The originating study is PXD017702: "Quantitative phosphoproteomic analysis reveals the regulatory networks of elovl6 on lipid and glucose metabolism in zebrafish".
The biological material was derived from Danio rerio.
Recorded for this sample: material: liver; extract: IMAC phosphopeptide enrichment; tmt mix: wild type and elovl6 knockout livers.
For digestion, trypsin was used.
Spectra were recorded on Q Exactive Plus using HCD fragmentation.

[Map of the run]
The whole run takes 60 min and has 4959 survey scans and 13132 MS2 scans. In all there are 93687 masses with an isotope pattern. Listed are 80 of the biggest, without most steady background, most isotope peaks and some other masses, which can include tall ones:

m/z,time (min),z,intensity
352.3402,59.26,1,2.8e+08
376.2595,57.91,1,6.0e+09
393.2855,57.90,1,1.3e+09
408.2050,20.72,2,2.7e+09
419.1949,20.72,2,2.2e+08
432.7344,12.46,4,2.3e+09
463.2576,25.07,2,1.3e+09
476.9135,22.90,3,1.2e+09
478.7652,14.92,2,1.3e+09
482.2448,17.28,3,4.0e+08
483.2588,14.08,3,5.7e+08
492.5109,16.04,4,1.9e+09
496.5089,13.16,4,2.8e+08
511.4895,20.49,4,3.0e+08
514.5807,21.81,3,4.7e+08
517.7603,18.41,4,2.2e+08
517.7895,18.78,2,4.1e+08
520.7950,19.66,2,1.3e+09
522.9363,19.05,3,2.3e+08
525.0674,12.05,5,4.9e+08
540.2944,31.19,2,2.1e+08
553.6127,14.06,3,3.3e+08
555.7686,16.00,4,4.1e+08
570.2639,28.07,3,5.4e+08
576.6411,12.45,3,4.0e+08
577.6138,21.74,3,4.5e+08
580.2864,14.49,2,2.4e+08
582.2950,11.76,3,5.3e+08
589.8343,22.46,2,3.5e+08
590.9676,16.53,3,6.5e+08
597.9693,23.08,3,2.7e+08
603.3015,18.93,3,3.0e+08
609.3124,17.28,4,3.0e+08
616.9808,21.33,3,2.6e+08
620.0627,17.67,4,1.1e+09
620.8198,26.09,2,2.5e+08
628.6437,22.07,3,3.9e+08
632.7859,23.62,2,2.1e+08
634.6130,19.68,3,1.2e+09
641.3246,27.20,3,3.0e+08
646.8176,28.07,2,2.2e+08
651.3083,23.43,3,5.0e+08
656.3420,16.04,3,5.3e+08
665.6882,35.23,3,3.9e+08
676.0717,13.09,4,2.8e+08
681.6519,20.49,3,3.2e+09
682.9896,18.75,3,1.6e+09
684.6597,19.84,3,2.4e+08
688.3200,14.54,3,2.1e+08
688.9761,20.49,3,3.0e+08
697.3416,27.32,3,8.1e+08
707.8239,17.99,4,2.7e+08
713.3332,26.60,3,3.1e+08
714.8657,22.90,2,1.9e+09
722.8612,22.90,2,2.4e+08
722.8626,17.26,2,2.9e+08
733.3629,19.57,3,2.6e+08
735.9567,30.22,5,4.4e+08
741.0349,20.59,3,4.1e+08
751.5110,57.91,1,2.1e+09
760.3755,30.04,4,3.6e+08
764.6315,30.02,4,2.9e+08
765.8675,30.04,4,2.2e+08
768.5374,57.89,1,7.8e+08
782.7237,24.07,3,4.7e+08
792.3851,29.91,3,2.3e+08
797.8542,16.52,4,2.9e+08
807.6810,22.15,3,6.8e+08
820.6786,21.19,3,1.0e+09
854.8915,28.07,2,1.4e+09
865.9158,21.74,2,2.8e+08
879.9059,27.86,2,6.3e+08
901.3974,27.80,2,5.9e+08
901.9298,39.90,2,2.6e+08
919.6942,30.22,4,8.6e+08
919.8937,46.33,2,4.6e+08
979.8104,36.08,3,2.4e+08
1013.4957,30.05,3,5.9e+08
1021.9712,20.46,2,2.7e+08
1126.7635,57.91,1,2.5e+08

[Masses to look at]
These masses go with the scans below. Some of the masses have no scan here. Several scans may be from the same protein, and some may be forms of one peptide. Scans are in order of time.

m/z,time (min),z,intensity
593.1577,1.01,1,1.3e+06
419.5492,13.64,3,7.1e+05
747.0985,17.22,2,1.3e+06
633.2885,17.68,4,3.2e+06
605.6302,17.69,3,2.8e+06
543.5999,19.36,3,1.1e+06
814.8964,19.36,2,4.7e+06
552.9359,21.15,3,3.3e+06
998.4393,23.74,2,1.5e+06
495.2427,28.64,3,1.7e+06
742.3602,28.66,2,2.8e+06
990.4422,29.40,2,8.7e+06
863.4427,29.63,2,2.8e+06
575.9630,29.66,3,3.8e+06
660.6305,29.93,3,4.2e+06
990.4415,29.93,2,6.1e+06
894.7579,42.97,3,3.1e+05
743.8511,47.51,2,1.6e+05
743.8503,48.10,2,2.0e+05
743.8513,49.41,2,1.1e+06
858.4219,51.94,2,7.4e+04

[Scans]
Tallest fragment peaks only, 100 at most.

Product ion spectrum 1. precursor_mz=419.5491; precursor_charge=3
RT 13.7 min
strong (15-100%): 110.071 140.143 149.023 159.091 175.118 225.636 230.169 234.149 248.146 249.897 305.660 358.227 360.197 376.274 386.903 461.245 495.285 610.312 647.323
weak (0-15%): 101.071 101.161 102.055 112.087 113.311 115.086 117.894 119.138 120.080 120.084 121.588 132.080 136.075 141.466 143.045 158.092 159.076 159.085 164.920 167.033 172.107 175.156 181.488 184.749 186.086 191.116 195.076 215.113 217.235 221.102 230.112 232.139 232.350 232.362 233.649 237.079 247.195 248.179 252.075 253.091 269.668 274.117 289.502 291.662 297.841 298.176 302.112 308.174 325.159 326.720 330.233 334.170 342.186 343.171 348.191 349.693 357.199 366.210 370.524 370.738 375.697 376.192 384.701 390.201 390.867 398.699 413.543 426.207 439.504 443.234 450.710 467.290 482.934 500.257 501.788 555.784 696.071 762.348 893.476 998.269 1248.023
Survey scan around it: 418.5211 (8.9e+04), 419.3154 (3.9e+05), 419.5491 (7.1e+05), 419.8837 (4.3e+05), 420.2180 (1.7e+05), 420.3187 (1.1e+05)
Best hit: [TMT6plex]-QHDWTQGR
How sure: very strong
From: Large ribosomal subunit protein uL22 (rpl17, Q7T1K0)
Annotated peaks:
- imm. Q, 101.071
- imm. H, 110.071
- imm. R-NH3, 112.087
- y1-NH3, 158.092
- imm. W, 159.091
- y1, 175.118
- internal-QG, 186.086
- y2-NH3, 215.113
- internal-TQ, 230.112
- intact tag, 230.169
- y2, 232.139
- b2(2+), 248.146
- internal-HD, 253.091
- internal-DW-CO, 274.117
- internal-DW, 302.112
- b3(2+), 305.660
- a1, 330.233
- y3-H2O, 342.186
- y3-NH3, 343.171
- b1, 358.227
- y3, 360.197
- b4(2+), 398.699
- precursor-H2O(3+), 413.543
- y4-H2O, 443.234
- y4, 461.245
- a2, 467.290
- b2, 495.285
- b3, 610.312
- y5, 647.323
- y6, 762.348

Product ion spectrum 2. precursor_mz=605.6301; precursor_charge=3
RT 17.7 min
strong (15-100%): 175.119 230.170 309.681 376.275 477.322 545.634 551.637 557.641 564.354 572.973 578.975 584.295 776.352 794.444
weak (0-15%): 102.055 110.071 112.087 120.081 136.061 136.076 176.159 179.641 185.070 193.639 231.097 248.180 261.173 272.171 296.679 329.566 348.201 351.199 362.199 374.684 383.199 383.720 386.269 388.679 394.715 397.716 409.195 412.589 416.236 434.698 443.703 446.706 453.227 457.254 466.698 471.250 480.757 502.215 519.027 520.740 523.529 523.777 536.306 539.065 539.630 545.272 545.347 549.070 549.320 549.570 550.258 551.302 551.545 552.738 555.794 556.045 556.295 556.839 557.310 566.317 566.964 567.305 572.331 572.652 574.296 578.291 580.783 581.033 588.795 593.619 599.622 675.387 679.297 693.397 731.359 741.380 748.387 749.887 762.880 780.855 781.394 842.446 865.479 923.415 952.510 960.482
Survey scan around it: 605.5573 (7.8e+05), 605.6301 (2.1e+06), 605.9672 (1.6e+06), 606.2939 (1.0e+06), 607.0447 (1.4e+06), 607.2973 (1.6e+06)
Best hit: [TMT6plex]-RYS[Phospho]M[Oxidation]SATESTK[TMT6plex]
How sure: very strong
From: Thymopoietin a (tmpoa, Q5RGX4)
Annotated peaks:
- imm. E, 102.055
- imm. R-NH3, 112.087
- imm. Y, 136.076
- b1(2+), 193.639
- intact tag, 230.170
- b3-H3PO4(2+), 309.681
- y1, 376.275
- b4-H3PO4(2+), 383.199
- b1, 386.269
- b5-H2O(2+), 466.698
- y2, 477.322
- b6-H2O(2+), 502.215
- b7-H2O(2+), 552.738
- y3, 564.354
- precursor-H3PO4(3+), 572.973
- precursor-CH4SO(3+), 584.295
- precursor-H2O(3+), 599.622
- y4-H2O, 675.387
- y4, 693.397
- y5, 794.444
- y6, 865.479
- y7, 952.510

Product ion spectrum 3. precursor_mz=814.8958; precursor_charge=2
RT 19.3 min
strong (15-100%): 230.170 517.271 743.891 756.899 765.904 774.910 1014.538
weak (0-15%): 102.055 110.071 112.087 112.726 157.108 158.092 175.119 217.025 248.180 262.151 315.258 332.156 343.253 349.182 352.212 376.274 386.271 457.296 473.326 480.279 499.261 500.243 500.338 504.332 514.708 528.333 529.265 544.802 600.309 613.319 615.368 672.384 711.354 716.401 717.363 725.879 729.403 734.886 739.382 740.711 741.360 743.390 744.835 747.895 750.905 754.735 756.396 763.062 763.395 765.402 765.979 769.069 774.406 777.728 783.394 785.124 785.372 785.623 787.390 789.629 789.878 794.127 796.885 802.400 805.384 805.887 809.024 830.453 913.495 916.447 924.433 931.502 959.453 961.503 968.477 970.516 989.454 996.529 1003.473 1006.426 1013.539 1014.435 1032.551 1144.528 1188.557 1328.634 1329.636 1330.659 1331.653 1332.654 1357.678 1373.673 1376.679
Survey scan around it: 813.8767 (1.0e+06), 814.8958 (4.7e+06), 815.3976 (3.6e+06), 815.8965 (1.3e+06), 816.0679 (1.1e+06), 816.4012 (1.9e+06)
Best hit: [TMT6plex]-LNASGGTTT[Phospho]PASSR
How sure: very strong
From: ATP-citrate synthase isoform X1 (aclya, A0AC58ILN4)
Annotated peaks:
- imm. R-NH3, 112.087
- y1-H2O, 157.108
- y1-NH3, 158.092
- y1, 175.119
- intact tag, 230.170
- y2, 262.151
- a1, 315.258
- y3-NH3, 332.156
- b1, 343.253
- y3, 349.182
- b2, 457.296
- y5-H2O, 499.261
- y5-NH3, 500.243
- a3, 500.338
- y5, 517.271
- b3, 528.333
- y6-H3PO4, 600.309
- b4, 615.368
- b5, 672.384
- b6, 729.403
- precursor-H3PO4(2+), 765.904
- y8-H3PO4, 802.400
- precursor-H2O(2+), 805.887
- b7, 830.453
- b8-H2O, 913.495
- y10-H3PO4, 916.447
- b8, 931.502
- y11-H3PO4, 1003.473
- b9-H3PO4, 1014.538
- y13-H3PO4, 1188.557

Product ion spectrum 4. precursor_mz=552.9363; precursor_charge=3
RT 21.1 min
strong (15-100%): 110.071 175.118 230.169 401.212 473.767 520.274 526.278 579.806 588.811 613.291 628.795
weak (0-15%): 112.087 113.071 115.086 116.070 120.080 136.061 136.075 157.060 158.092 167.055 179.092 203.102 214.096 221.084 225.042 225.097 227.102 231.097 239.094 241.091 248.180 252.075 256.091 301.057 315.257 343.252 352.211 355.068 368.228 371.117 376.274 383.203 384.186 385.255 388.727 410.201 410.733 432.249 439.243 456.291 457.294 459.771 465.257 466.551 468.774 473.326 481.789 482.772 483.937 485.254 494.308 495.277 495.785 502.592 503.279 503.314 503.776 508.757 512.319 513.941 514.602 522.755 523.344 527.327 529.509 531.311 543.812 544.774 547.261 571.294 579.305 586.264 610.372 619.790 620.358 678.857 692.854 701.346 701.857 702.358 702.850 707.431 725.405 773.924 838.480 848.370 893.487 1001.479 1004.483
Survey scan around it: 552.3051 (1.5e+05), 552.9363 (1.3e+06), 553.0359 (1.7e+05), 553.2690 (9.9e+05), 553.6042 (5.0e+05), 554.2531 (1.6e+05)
Best hit: [TMT6plex]-INYSRT[Phospho]PDPER
How sure: very strong
From: F-box only protein 9 (fbxo9, Q6P3K3)
Annotated peaks:
- imm. R-NH3, 112.087
- imm. Y, 136.075
- y1-NH3, 158.092
- y1, 175.118
- internal-PE, 227.102
- intact tag, 230.169
- a1, 315.257
- b1, 343.252
- y3-H2O, 383.203
- y3-NH3, 384.186
- y3, 401.212
- b5(2+), 432.249
- b2, 457.294
- b6-H3PO4(2+), 473.767
- precursor-H3PO4(3+), 520.274
- b6(2+), 522.755
- precursor-NH3(3+), 547.261
- b8-H3PO4(2+), 579.806
- y5, 613.291
- b8-H2O(2+), 619.790
- b3, 620.358
- b8(2+), 628.795
- b10-H3PO4(2+), 692.854

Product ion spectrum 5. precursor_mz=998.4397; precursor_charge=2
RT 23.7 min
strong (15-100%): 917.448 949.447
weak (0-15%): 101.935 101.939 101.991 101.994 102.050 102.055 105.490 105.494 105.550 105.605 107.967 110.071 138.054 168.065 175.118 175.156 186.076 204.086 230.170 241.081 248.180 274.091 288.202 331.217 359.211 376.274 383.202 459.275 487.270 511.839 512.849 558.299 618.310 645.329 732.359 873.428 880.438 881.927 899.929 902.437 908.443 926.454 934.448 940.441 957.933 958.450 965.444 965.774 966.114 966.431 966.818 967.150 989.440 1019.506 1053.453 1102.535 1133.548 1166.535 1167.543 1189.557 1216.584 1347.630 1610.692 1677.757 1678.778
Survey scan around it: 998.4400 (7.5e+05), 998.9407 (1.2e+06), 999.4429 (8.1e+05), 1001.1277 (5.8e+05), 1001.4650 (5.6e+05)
Best hit: [TMT6plex]-EQMM[Oxidation]NSSISSGSGS[Phospho]LR
How sure: weak
Runners-up: [TMT6plex]-EQMM[Oxidation]NSSISSGS[Phospho]GSLR (very weak); [TMT6plex]-EQMM[Oxidation]NSSISS[Phospho]GSGSLR (very weak)
The fragments leave the site open.
From: Disks large homolog 1 (dlg1b, A0A8M3B688) (or a close relative)
Annotated peaks under the best match:
- imm. E, 102.055
- y1, 175.118
- intact tag, 230.170
- y2, 288.202
- a1, 331.217
- b1, 359.211
- a2, 459.275
- b2, 487.270
- y6-H3PO4, 558.299
- b3, 618.310
- y7-H3PO4, 645.329
- y8-H3PO4, 732.359
- precursor-H3PO4(2+), 949.447
- precursor-CH4SO(2+), 966.431
- precursor-H2O(2+), 989.440
- y11-H3PO4, 1019.506
- b7, 1053.453
- b8-CH4SO, 1102.535
- y12-H3PO4, 1133.548
- b8, 1166.535
- b14-H3PO4, 1610.692

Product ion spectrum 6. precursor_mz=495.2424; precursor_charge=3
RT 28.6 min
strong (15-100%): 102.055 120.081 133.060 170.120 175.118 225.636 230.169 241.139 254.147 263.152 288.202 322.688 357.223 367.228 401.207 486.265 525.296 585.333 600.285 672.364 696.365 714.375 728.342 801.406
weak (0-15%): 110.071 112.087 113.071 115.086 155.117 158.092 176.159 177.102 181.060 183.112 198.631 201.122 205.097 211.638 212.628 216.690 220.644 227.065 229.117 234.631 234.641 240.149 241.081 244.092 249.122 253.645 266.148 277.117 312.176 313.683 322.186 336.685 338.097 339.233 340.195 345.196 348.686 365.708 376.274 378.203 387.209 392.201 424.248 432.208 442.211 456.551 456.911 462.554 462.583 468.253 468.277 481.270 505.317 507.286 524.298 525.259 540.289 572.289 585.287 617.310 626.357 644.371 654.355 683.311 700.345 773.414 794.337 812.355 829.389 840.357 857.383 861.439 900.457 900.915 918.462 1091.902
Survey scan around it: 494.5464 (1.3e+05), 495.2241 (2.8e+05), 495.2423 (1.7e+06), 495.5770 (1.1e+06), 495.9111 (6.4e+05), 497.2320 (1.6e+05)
Best hit: [TMT6plex]-HTGFEVES[Phospho]LR
How sure: very strong
From: Glycoprotein IX (Platelet) precursor (gp9, A0A8M9PTA8)
Annotated peaks:
- imm. E, 102.055
- imm. H, 110.071
- imm. R-NH3, 112.087
- imm. F, 120.081
- y1-NH3, 158.092
- y1, 175.118
- internal-GF-CO, 177.102
- internal-EV-CO, 201.122
- internal-GF, 205.097
- b2-H2O(2+), 225.636
- internal-EV, 229.117
- intact tag, 230.169
- b2(2+), 234.641
- internal-FE-CO, 249.122
- b3-H2O(2+), 254.147
- b3(2+), 263.152
- internal-FE, 277.117
- y2, 288.202
- b4(2+), 336.685
- a1, 339.233
- y3-H3PO4, 357.223
- b1, 367.228
- b5-H2O(2+), 392.201
- b5(2+), 401.207
- precursor-H3PO4(3+), 462.583
- b2, 468.277
- y4-H3PO4, 486.265
- b3-H2O, 507.286
- b3, 525.296
- y5-H3PO4, 585.333
- a4, 644.371
- b4-H2O, 654.355
- b4, 672.364
- y5, 683.311
- y6-H3PO4, 714.375
- a5, 773.414
- y6-H2O, 794.337
- b5, 801.406
- y6, 812.355
- y7-H3PO4, 861.439
- y8-H3PO4, 918.462

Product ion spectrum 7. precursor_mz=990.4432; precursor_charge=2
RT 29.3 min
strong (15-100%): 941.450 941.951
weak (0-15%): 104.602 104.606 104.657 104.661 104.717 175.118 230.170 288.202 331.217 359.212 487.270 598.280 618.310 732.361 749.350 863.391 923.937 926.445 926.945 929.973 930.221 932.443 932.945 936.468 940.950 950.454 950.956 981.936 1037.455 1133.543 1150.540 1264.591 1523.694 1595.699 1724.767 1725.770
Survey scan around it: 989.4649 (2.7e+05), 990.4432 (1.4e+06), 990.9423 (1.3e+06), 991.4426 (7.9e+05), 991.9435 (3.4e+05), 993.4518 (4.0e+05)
Best hit: [TMT6plex]-EQMMNSSIS[Phospho]SGSGSLR
How sure: very weak
Runners-up: [TMT6plex]-EQMMNSSISSGSGS[Phospho]LR (very weak); [TMT6plex]-EQMMNSSISS[Phospho]GSGSLR (very weak); [TMT6plex]-EQMMNSSISSGS[Phospho]GSLR (very weak)
The fragments leave the site open.
From: Disks large homolog 1 (dlg1b, A0A8M3B688) (or a close relative)
Annotated peaks under the best match:
- y1, 175.118
- intact tag, 230.170
- y2, 288.202
- a1, 331.217
- b1, 359.212
- b2, 487.270
- b3, 618.310
- y8-H3PO4, 732.361
- b4, 749.350
- b5, 863.391
- precursor-H3PO4(2+), 941.450
- precursor-H3PO4(2+)+i, 941.951
- b7, 1037.455
- y12-H3PO4, 1133.543
- b8, 1150.540
- y13-H3PO4, 1264.591
- y15-H3PO4, 1523.694

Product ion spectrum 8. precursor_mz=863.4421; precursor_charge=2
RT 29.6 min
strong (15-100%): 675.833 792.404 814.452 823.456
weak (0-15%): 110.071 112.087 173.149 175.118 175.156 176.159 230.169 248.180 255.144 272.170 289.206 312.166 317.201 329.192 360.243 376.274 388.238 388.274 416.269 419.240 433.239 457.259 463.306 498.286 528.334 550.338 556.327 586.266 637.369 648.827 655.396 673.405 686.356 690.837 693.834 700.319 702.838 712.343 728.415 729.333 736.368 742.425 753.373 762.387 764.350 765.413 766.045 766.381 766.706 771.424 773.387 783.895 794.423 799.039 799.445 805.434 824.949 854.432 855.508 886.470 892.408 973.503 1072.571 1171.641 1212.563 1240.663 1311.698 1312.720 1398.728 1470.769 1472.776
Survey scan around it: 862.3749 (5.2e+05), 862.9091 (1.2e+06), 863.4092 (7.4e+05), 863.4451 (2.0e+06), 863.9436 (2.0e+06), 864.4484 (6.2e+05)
Best hit: [TMT6plex]-SAS[Phospho]VVSLSTQQGPR
How sure: very strong
From: Oxysterol-binding protein-related protein 8 isoform X1 (osbpl8, A0AC58J914)
Annotated peaks:
- imm. R-NH3, 112.087
- y1, 175.118
- intact tag, 230.169
- y2-NH3, 255.144
- y2, 272.170
- a1, 289.206
- y3-NH3, 312.166
- b1, 317.201
- y3, 329.192
- a2, 360.243
- b2, 388.238
- b4-H3PO4, 556.327
- b5-H3PO4, 655.396
- y6, 686.356
- b6-H3PO4, 742.425
- b5, 753.373
- y7, 773.387
- precursor-H3PO4(2+), 814.452
- precursor-H2O(2+), 854.432
- b7-H3PO4, 855.508
- y8, 886.470
- y9, 973.503
- y10, 1072.571
- y11, 1171.641
- y12-H3PO4, 1240.663
- y13-H3PO4, 1311.698

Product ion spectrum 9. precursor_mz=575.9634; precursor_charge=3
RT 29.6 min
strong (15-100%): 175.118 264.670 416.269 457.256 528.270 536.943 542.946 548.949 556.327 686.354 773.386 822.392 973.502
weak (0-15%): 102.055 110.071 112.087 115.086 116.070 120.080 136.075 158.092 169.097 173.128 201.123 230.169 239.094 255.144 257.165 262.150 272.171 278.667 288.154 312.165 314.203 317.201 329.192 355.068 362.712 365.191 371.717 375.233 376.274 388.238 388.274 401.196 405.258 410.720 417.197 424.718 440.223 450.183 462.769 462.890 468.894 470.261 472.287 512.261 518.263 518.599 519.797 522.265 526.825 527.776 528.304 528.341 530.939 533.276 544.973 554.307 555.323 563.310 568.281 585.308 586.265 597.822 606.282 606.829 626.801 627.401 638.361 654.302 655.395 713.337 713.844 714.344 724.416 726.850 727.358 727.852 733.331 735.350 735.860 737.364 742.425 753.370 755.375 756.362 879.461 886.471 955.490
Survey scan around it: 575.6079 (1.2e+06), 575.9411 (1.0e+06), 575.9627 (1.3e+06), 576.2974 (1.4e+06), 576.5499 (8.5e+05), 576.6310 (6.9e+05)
Same neutral mass as scan 8, at another charge and at about the same time. The peaks in common include scan 8's b5, y1, y2, y3, y6, y7, y8 and y9.
Best hit: [TMT6plex]-SAS[Phospho]VVSLSTQQGPR
How sure: very strong
From: Oxysterol-binding protein-related protein 8 isoform X1 (osbpl8, A0AC58J914)
Annotated peaks:
- imm. R-NH3, 112.087
- y1-NH3, 158.092
- internal-SL-CO, 173.128
- y1, 175.118
- internal-SL, 201.123
- intact tag, 230.169
- y2-NH3, 255.144
- y2, 272.171
- internal-SLS, 288.154
- y3-NH3, 312.165
- b1, 317.201
- y3, 329.192
- b2, 388.238
- y4-NH3, 440.223
- y10-NH3(2+), 528.270
- b4-H3PO4, 556.327
- y5-NH3, 568.281
- y5, 585.308
- b4, 654.302
- b5-H3PO4, 655.395
- y6, 686.354
- b6-H3PO4, 742.425
- b5, 753.370
- y7-H2O, 755.375
- y7-NH3, 756.362
- y7, 773.386
- b6-H2O, 822.392
- y8, 886.471
- y9-H2O, 955.490
- y9, 973.502

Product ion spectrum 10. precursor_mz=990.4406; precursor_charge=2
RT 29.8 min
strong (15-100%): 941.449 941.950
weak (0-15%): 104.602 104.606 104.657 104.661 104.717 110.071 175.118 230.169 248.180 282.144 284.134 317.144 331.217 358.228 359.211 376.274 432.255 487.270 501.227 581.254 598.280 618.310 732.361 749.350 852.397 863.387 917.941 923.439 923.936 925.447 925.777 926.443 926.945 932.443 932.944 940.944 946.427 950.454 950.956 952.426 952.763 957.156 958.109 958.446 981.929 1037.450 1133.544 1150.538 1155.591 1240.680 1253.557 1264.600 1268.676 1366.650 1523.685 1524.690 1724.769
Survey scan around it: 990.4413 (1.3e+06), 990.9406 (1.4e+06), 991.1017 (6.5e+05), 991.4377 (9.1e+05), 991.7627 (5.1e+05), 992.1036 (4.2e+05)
Best hit: [TMT6plex]-EQMMNSSIS[Phospho]SGSGSLR
How sure: weak
Runners-up: [TMT6plex]-EQMMNSSISS[Phospho]GSGSLR (very weak); [TMT6plex]-EQMMNSSISSGS[Phospho]GSLR (very weak)
The fragments leave the site open.
From: Disks large homolog 1 (dlg1b, A0A8M3B688) (or a close relative)
Annotated peaks under the best match:
- y1, 175.118
- intact tag, 230.169
- a1, 331.217
- b1, 359.211
- y4, 432.255
- b2, 487.270
- b3, 618.310
- y8-H3PO4, 732.361
- b4, 749.350
- b5, 863.387
- precursor-H3PO4(2+), 941.449
- precursor-H3PO4(2+)+i, 941.950
- precursor-NH3(2+), 981.929
- b7, 1037.450
- y12-H3PO4, 1133.544
- b8, 1150.538
- y13-H3PO4, 1264.600
- y15-H3PO4, 1523.685
- y15-H3PO4+i, 1524.690

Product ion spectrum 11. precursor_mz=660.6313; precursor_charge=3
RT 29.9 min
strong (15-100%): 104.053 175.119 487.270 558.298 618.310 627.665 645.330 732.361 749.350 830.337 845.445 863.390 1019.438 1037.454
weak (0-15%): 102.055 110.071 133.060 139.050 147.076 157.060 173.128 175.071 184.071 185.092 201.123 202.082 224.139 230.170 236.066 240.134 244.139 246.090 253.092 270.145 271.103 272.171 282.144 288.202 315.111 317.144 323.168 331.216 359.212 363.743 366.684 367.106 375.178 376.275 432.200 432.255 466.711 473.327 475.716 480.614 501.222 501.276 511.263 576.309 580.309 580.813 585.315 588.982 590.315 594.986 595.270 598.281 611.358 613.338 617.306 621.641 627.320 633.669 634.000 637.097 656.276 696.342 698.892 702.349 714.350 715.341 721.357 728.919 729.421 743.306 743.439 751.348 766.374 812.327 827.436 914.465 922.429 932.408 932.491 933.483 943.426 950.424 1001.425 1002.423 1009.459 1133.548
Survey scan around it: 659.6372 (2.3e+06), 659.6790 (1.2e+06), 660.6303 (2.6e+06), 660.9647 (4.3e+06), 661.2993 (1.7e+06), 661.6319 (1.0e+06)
Best hit: [TMT6plex]-EQMMNSSISSGS[Phospho]GSLR
How sure: strong
From: Disks large homolog 1 (dlg1b, A0A8M3B688) (or a close relative)
Annotated peaks:
- imm. E, 102.055
- imm. M, 104.053
- internal-SS-CO, 147.076
- internal-SS-H2O, 157.060
- internal-SI-CO, 173.128
- internal-SS, 175.071
- y1, 175.119
- internal-NS-H2O, 184.071
- internal-SI, 201.123
- internal-NS, 202.082
- intact tag, 230.170
- internal-MN, 246.090
- y2, 288.202
- y7-H3PO4(2+), 323.168
- a1, 331.216
- b1, 359.212
- y8-H3PO4(2+), 366.684
- y4, 432.255
- b2, 487.270
- y5-H3PO4, 501.276
- y6-H3PO4, 558.298
- a3, 590.315
- b3, 618.310
- y7-H3PO4, 645.330
- y6, 656.276
- a4, 721.357
- y8-H3PO4, 732.361
- y7, 743.306
- b4, 749.350
- y8-H2O, 812.327
- y8, 830.337
- y9-H3PO4, 845.445
- b5, 863.390
- a6, 922.429
- b6-H2O, 932.408
- y9, 943.426
- b6, 950.424
- a7, 1009.459
- b7-H2O, 1019.438
- b7, 1037.454
- y12-H3PO4, 1133.548

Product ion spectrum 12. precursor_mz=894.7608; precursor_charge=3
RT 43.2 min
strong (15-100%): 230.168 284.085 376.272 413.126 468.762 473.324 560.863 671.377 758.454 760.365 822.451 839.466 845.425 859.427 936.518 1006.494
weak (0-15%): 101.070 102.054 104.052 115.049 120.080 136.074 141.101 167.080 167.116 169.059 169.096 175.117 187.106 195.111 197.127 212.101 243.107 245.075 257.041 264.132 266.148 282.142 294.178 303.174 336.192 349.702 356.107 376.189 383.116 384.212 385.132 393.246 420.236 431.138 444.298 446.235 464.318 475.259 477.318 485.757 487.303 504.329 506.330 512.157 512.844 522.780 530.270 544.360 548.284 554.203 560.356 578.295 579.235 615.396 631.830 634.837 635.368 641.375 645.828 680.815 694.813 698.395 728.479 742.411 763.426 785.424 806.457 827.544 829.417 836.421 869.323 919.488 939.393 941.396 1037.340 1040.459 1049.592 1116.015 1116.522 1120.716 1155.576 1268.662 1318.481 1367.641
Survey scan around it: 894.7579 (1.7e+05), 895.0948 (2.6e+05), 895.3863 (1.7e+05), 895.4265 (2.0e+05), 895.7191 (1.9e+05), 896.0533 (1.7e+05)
Best hit: [TMT6plex]-SSGSPDVFSS[Phospho]DEELPPAPVVSNR
How sure: moderate
Runners-up: [TMT6plex]-SSGSPDVFS[Phospho]SDEELPPAPVVSNR (very weak)
The fragments leave the site open.
From: Thymopoietin a (tmpoa, Q5RGX4)
Annotated peaks under the best match:
- imm. E, 102.054
- imm. F, 120.080
- y1, 175.117
- intact tag, 230.168
- internal-PPA, 266.148
- y6(2+), 336.192
- y3, 376.189
- y8(2+), 420.236
- y9(2+), 468.762
- y4, 475.259
- b4-H2O, 530.270
- b4, 548.284
- y12-NH3(2+), 645.828
- y6, 671.377
- y7, 742.411
- b6, 760.365
- y8, 839.466
- b7, 859.427
- y9-NH3, 919.488
- y9, 936.518
- b8, 1006.494
- y10, 1049.592

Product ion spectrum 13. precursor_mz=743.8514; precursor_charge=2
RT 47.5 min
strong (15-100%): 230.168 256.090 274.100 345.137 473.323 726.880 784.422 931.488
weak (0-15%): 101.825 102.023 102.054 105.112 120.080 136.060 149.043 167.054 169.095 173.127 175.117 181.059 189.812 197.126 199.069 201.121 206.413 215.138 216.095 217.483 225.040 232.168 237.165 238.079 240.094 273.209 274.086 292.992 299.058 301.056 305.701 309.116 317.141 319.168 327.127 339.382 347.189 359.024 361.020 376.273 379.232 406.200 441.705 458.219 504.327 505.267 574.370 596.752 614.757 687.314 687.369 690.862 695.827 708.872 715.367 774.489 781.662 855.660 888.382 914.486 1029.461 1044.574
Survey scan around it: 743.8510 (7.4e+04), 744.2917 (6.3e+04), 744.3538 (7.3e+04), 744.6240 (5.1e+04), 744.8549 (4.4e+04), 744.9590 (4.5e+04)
Best hit: [Acetyl]-SSGALFPS[Phospho]LVSGSR
How sure: very strong
From: Proteasomal ubiquitin receptor ADRM1 (adrm1b, Q6NZ09)
Annotated peaks:
- a1, 102.054
- imm. F, 120.080
- y1, 175.117
- b2-H2O, 199.069
- internal-SGA, 216.095
- b3-H2O, 256.090
- b3, 274.100
- a4, 317.141
- y3, 319.168
- b4-H2O, 327.127
- b4, 345.137
- y4, 406.200
- y8(2+), 441.705
- b5, 458.219
- y5, 505.267
- y7-H3PO4, 687.369
- y8-H3PO4, 784.422
- y9-H3PO4, 931.488
- y9, 1029.461
- y10-H3PO4, 1044.574

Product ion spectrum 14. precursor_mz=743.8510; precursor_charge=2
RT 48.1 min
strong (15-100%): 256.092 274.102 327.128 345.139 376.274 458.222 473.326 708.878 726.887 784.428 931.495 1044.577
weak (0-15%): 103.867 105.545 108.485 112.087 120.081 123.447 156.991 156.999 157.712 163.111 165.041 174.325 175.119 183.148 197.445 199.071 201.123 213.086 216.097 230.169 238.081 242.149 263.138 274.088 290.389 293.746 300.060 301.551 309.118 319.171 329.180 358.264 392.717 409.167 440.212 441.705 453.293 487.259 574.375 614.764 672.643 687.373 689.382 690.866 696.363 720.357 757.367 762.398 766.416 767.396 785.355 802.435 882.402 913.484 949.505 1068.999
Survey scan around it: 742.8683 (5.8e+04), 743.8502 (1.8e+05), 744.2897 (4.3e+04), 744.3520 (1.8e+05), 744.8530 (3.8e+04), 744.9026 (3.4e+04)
The same precursor as scan 13. A modification may sit on another residue here, which would move the fragments between the two sites. Shared peaks include that scan's b3, b4, b5, y1, y3 and y8(2+).
Best hit: [Acetyl]-SSGALFPSLVS[Phospho]GSR
How sure: strong
Runners-up: [Acetyl]-SSGALFPS[Phospho]LVSGSR (very weak)
The fragments leave the site open.
From: Proteasomal ubiquitin receptor ADRM1 (adrm1b, Q6NZ09)
Annotated peaks under the best match:
- imm. R-NH3, 112.087
- imm. F, 120.081
- y1, 175.119
- b2-H2O, 199.071
- internal-SL, 201.123
- internal-SGA, 216.097
- internal-GAL, 242.149
- b3-H2O, 256.092
- b3, 274.102
- y3, 319.171
- b4-H2O, 327.128
- internal-SGAL, 329.180
- b4, 345.139
- y8-H3PO4(2+), 392.717
- b5-H2O, 440.212
- y8(2+), 441.705
- b5, 458.222
- y5-H3PO4, 487.259
- y7-H3PO4, 687.373
- y8-H3PO4, 784.428
- y7, 785.355
- y8, 882.402
- y9-H3PO4, 931.495
- y10-H3PO4, 1044.577

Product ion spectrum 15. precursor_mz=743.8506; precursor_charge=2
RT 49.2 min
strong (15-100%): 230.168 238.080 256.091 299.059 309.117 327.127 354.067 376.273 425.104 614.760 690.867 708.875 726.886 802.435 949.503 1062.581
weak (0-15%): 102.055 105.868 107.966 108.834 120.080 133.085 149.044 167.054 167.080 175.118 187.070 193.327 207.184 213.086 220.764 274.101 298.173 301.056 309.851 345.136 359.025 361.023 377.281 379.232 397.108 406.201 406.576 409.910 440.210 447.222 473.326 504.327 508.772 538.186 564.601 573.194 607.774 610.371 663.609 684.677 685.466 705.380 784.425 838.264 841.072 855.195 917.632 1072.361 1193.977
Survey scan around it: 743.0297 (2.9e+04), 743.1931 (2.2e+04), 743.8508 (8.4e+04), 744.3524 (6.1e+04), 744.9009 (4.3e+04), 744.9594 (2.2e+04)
Best hit: [Acetyl]-SS[Phospho]GALFPSLVSGSR
How sure: moderate
Runners-up: [Acetyl]-S[Phospho]SGALFPSLVSGSR (very weak)
The fragments leave the site open.
From: Proteasomal ubiquitin receptor ADRM1 (adrm1b, Q6NZ09)
Annotated peaks under the best match:
- a1, 102.055
- imm. F, 120.080
- y1, 175.118
- b3-H3PO4, 256.091
- internal-PSL, 298.173
- b4-H3PO4, 327.127
- b3, 354.067
- a4, 397.108
- y4, 406.201
- b4, 425.104
- b5-H3PO4, 440.210
- b5, 538.186
- y7, 705.380
- y8-H2O, 784.425
- y8, 802.435
- y9, 949.503
- y10, 1062.581

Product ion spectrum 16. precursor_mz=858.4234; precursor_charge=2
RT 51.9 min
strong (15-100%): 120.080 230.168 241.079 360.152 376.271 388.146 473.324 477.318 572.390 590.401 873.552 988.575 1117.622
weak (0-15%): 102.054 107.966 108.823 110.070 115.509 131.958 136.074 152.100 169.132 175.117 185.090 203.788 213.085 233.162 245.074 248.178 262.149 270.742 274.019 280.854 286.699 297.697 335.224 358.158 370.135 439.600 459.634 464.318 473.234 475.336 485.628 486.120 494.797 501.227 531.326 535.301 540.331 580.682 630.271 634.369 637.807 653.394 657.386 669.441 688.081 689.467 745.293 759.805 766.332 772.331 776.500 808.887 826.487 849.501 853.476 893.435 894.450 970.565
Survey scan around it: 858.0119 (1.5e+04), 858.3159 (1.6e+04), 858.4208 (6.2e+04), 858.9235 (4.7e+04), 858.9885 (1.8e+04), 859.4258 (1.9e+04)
Best hit: [Acetyl]-S[Phospho]EFLEDPSVLTK[TMT6plex]
How sure: very strong
From: Thymopoietin a (tmpoa, Q5RGX4)
Annotated peaks:
- imm. E, 102.054
- imm. F, 120.080
- internal-PS, 185.090
- internal-DP, 213.085
- intact tag, 230.168
- b2-H3PO4, 241.079
- internal-ED, 245.074
- internal-LED, 358.158
- y1, 376.271
- b3-H3PO4, 388.146
- y2, 477.318
- b3, 486.120
- y7(2+), 494.797
- b4-H3PO4, 501.227
- y3-H2O, 572.390
- y3, 590.401
- b5-H3PO4, 630.271
- y4, 689.467
- b6-H3PO4, 745.293
- y5, 776.500
- y6, 873.552
- y7-H2O, 970.565
- y7, 988.575
- y8, 1117.622

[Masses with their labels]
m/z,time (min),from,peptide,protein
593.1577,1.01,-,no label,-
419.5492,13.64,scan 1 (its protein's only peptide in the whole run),[TMT6plex]-QHDWTQGR,rpl17 (rests on one peptide)
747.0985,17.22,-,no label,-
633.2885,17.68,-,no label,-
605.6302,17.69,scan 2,[TMT6plex]-RYS[Phospho]M[Oxidation]SATESTK[TMT6plex],tmpoa
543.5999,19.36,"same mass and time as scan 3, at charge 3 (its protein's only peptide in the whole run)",[TMT6plex]-LNASGGTTT[Phospho]PASSR,aclya (rests on one peptide)
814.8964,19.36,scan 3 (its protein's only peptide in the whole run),[TMT6plex]-LNASGGTTT[Phospho]PASSR,aclya (rests on one peptide)
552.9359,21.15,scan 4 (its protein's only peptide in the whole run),[TMT6plex]-INYSRT[Phospho]PDPER,fbxo9 (rests on one peptide)
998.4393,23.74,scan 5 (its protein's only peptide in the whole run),[TMT6plex]-EQMM[Oxidation]NSSISSGSGS[Phospho]LR (site uncertain),dlg1b (or a close relative) (rests on one peptide)
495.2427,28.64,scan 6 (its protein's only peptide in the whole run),[TMT6plex]-HTGFEVES[Phospho]LR,gp9 (rests on one peptide)
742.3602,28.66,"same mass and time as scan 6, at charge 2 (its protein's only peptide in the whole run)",[TMT6plex]-HTGFEVES[Phospho]LR,gp9 (rests on one peptide)
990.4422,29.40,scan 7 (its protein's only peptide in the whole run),[TMT6plex]-EQMMNSSIS[Phospho]SGSGSLR (site uncertain),dlg1b (or a close relative) (rests on one peptide)
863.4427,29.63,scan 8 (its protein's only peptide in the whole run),[TMT6plex]-SAS[Phospho]VVSLSTQQGPR,osbpl8 (rests on one peptide)
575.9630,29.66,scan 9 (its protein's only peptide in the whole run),[TMT6plex]-SAS[Phospho]VVSLSTQQGPR,osbpl8 (rests on one peptide)
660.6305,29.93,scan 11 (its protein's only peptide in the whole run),[TMT6plex]-EQMMNSSISSGS[Phospho]GSLR,dlg1b (or a close relative) (rests on one peptide)
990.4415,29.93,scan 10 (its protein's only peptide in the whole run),[TMT6plex]-EQMMNSSIS[Phospho]SGSGSLR (site uncertain),dlg1b (or a close relative) (rests on one peptide)
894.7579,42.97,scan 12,[TMT6plex]-SSGSPDVFSS[Phospho]DEELPPAPVVSNR (site uncertain),tmpoa
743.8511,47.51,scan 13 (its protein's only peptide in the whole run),[Acetyl]-SSGALFPS[Phospho]LVSGSR,adrm1b (rests on one peptide)
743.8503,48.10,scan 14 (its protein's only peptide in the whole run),[Acetyl]-SSGALFPSLVS[Phospho]GSR (site uncertain),adrm1b (rests on one peptide)
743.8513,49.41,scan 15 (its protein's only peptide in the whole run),[Acetyl]-SS[Phospho]GALFPSLVSGSR (site uncertain),adrm1b (rests on one peptide)
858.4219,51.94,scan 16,[Acetyl]-S[Phospho]EFLEDPSVLTK[TMT6plex],tmpoa

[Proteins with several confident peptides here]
- Scans 2, 12 and 16: 3 peptides of Thymopoietin a (tmpoa, Q5RGX4). These scans cover residues 2-13, 52-74 and 348-358 of its 685 residues.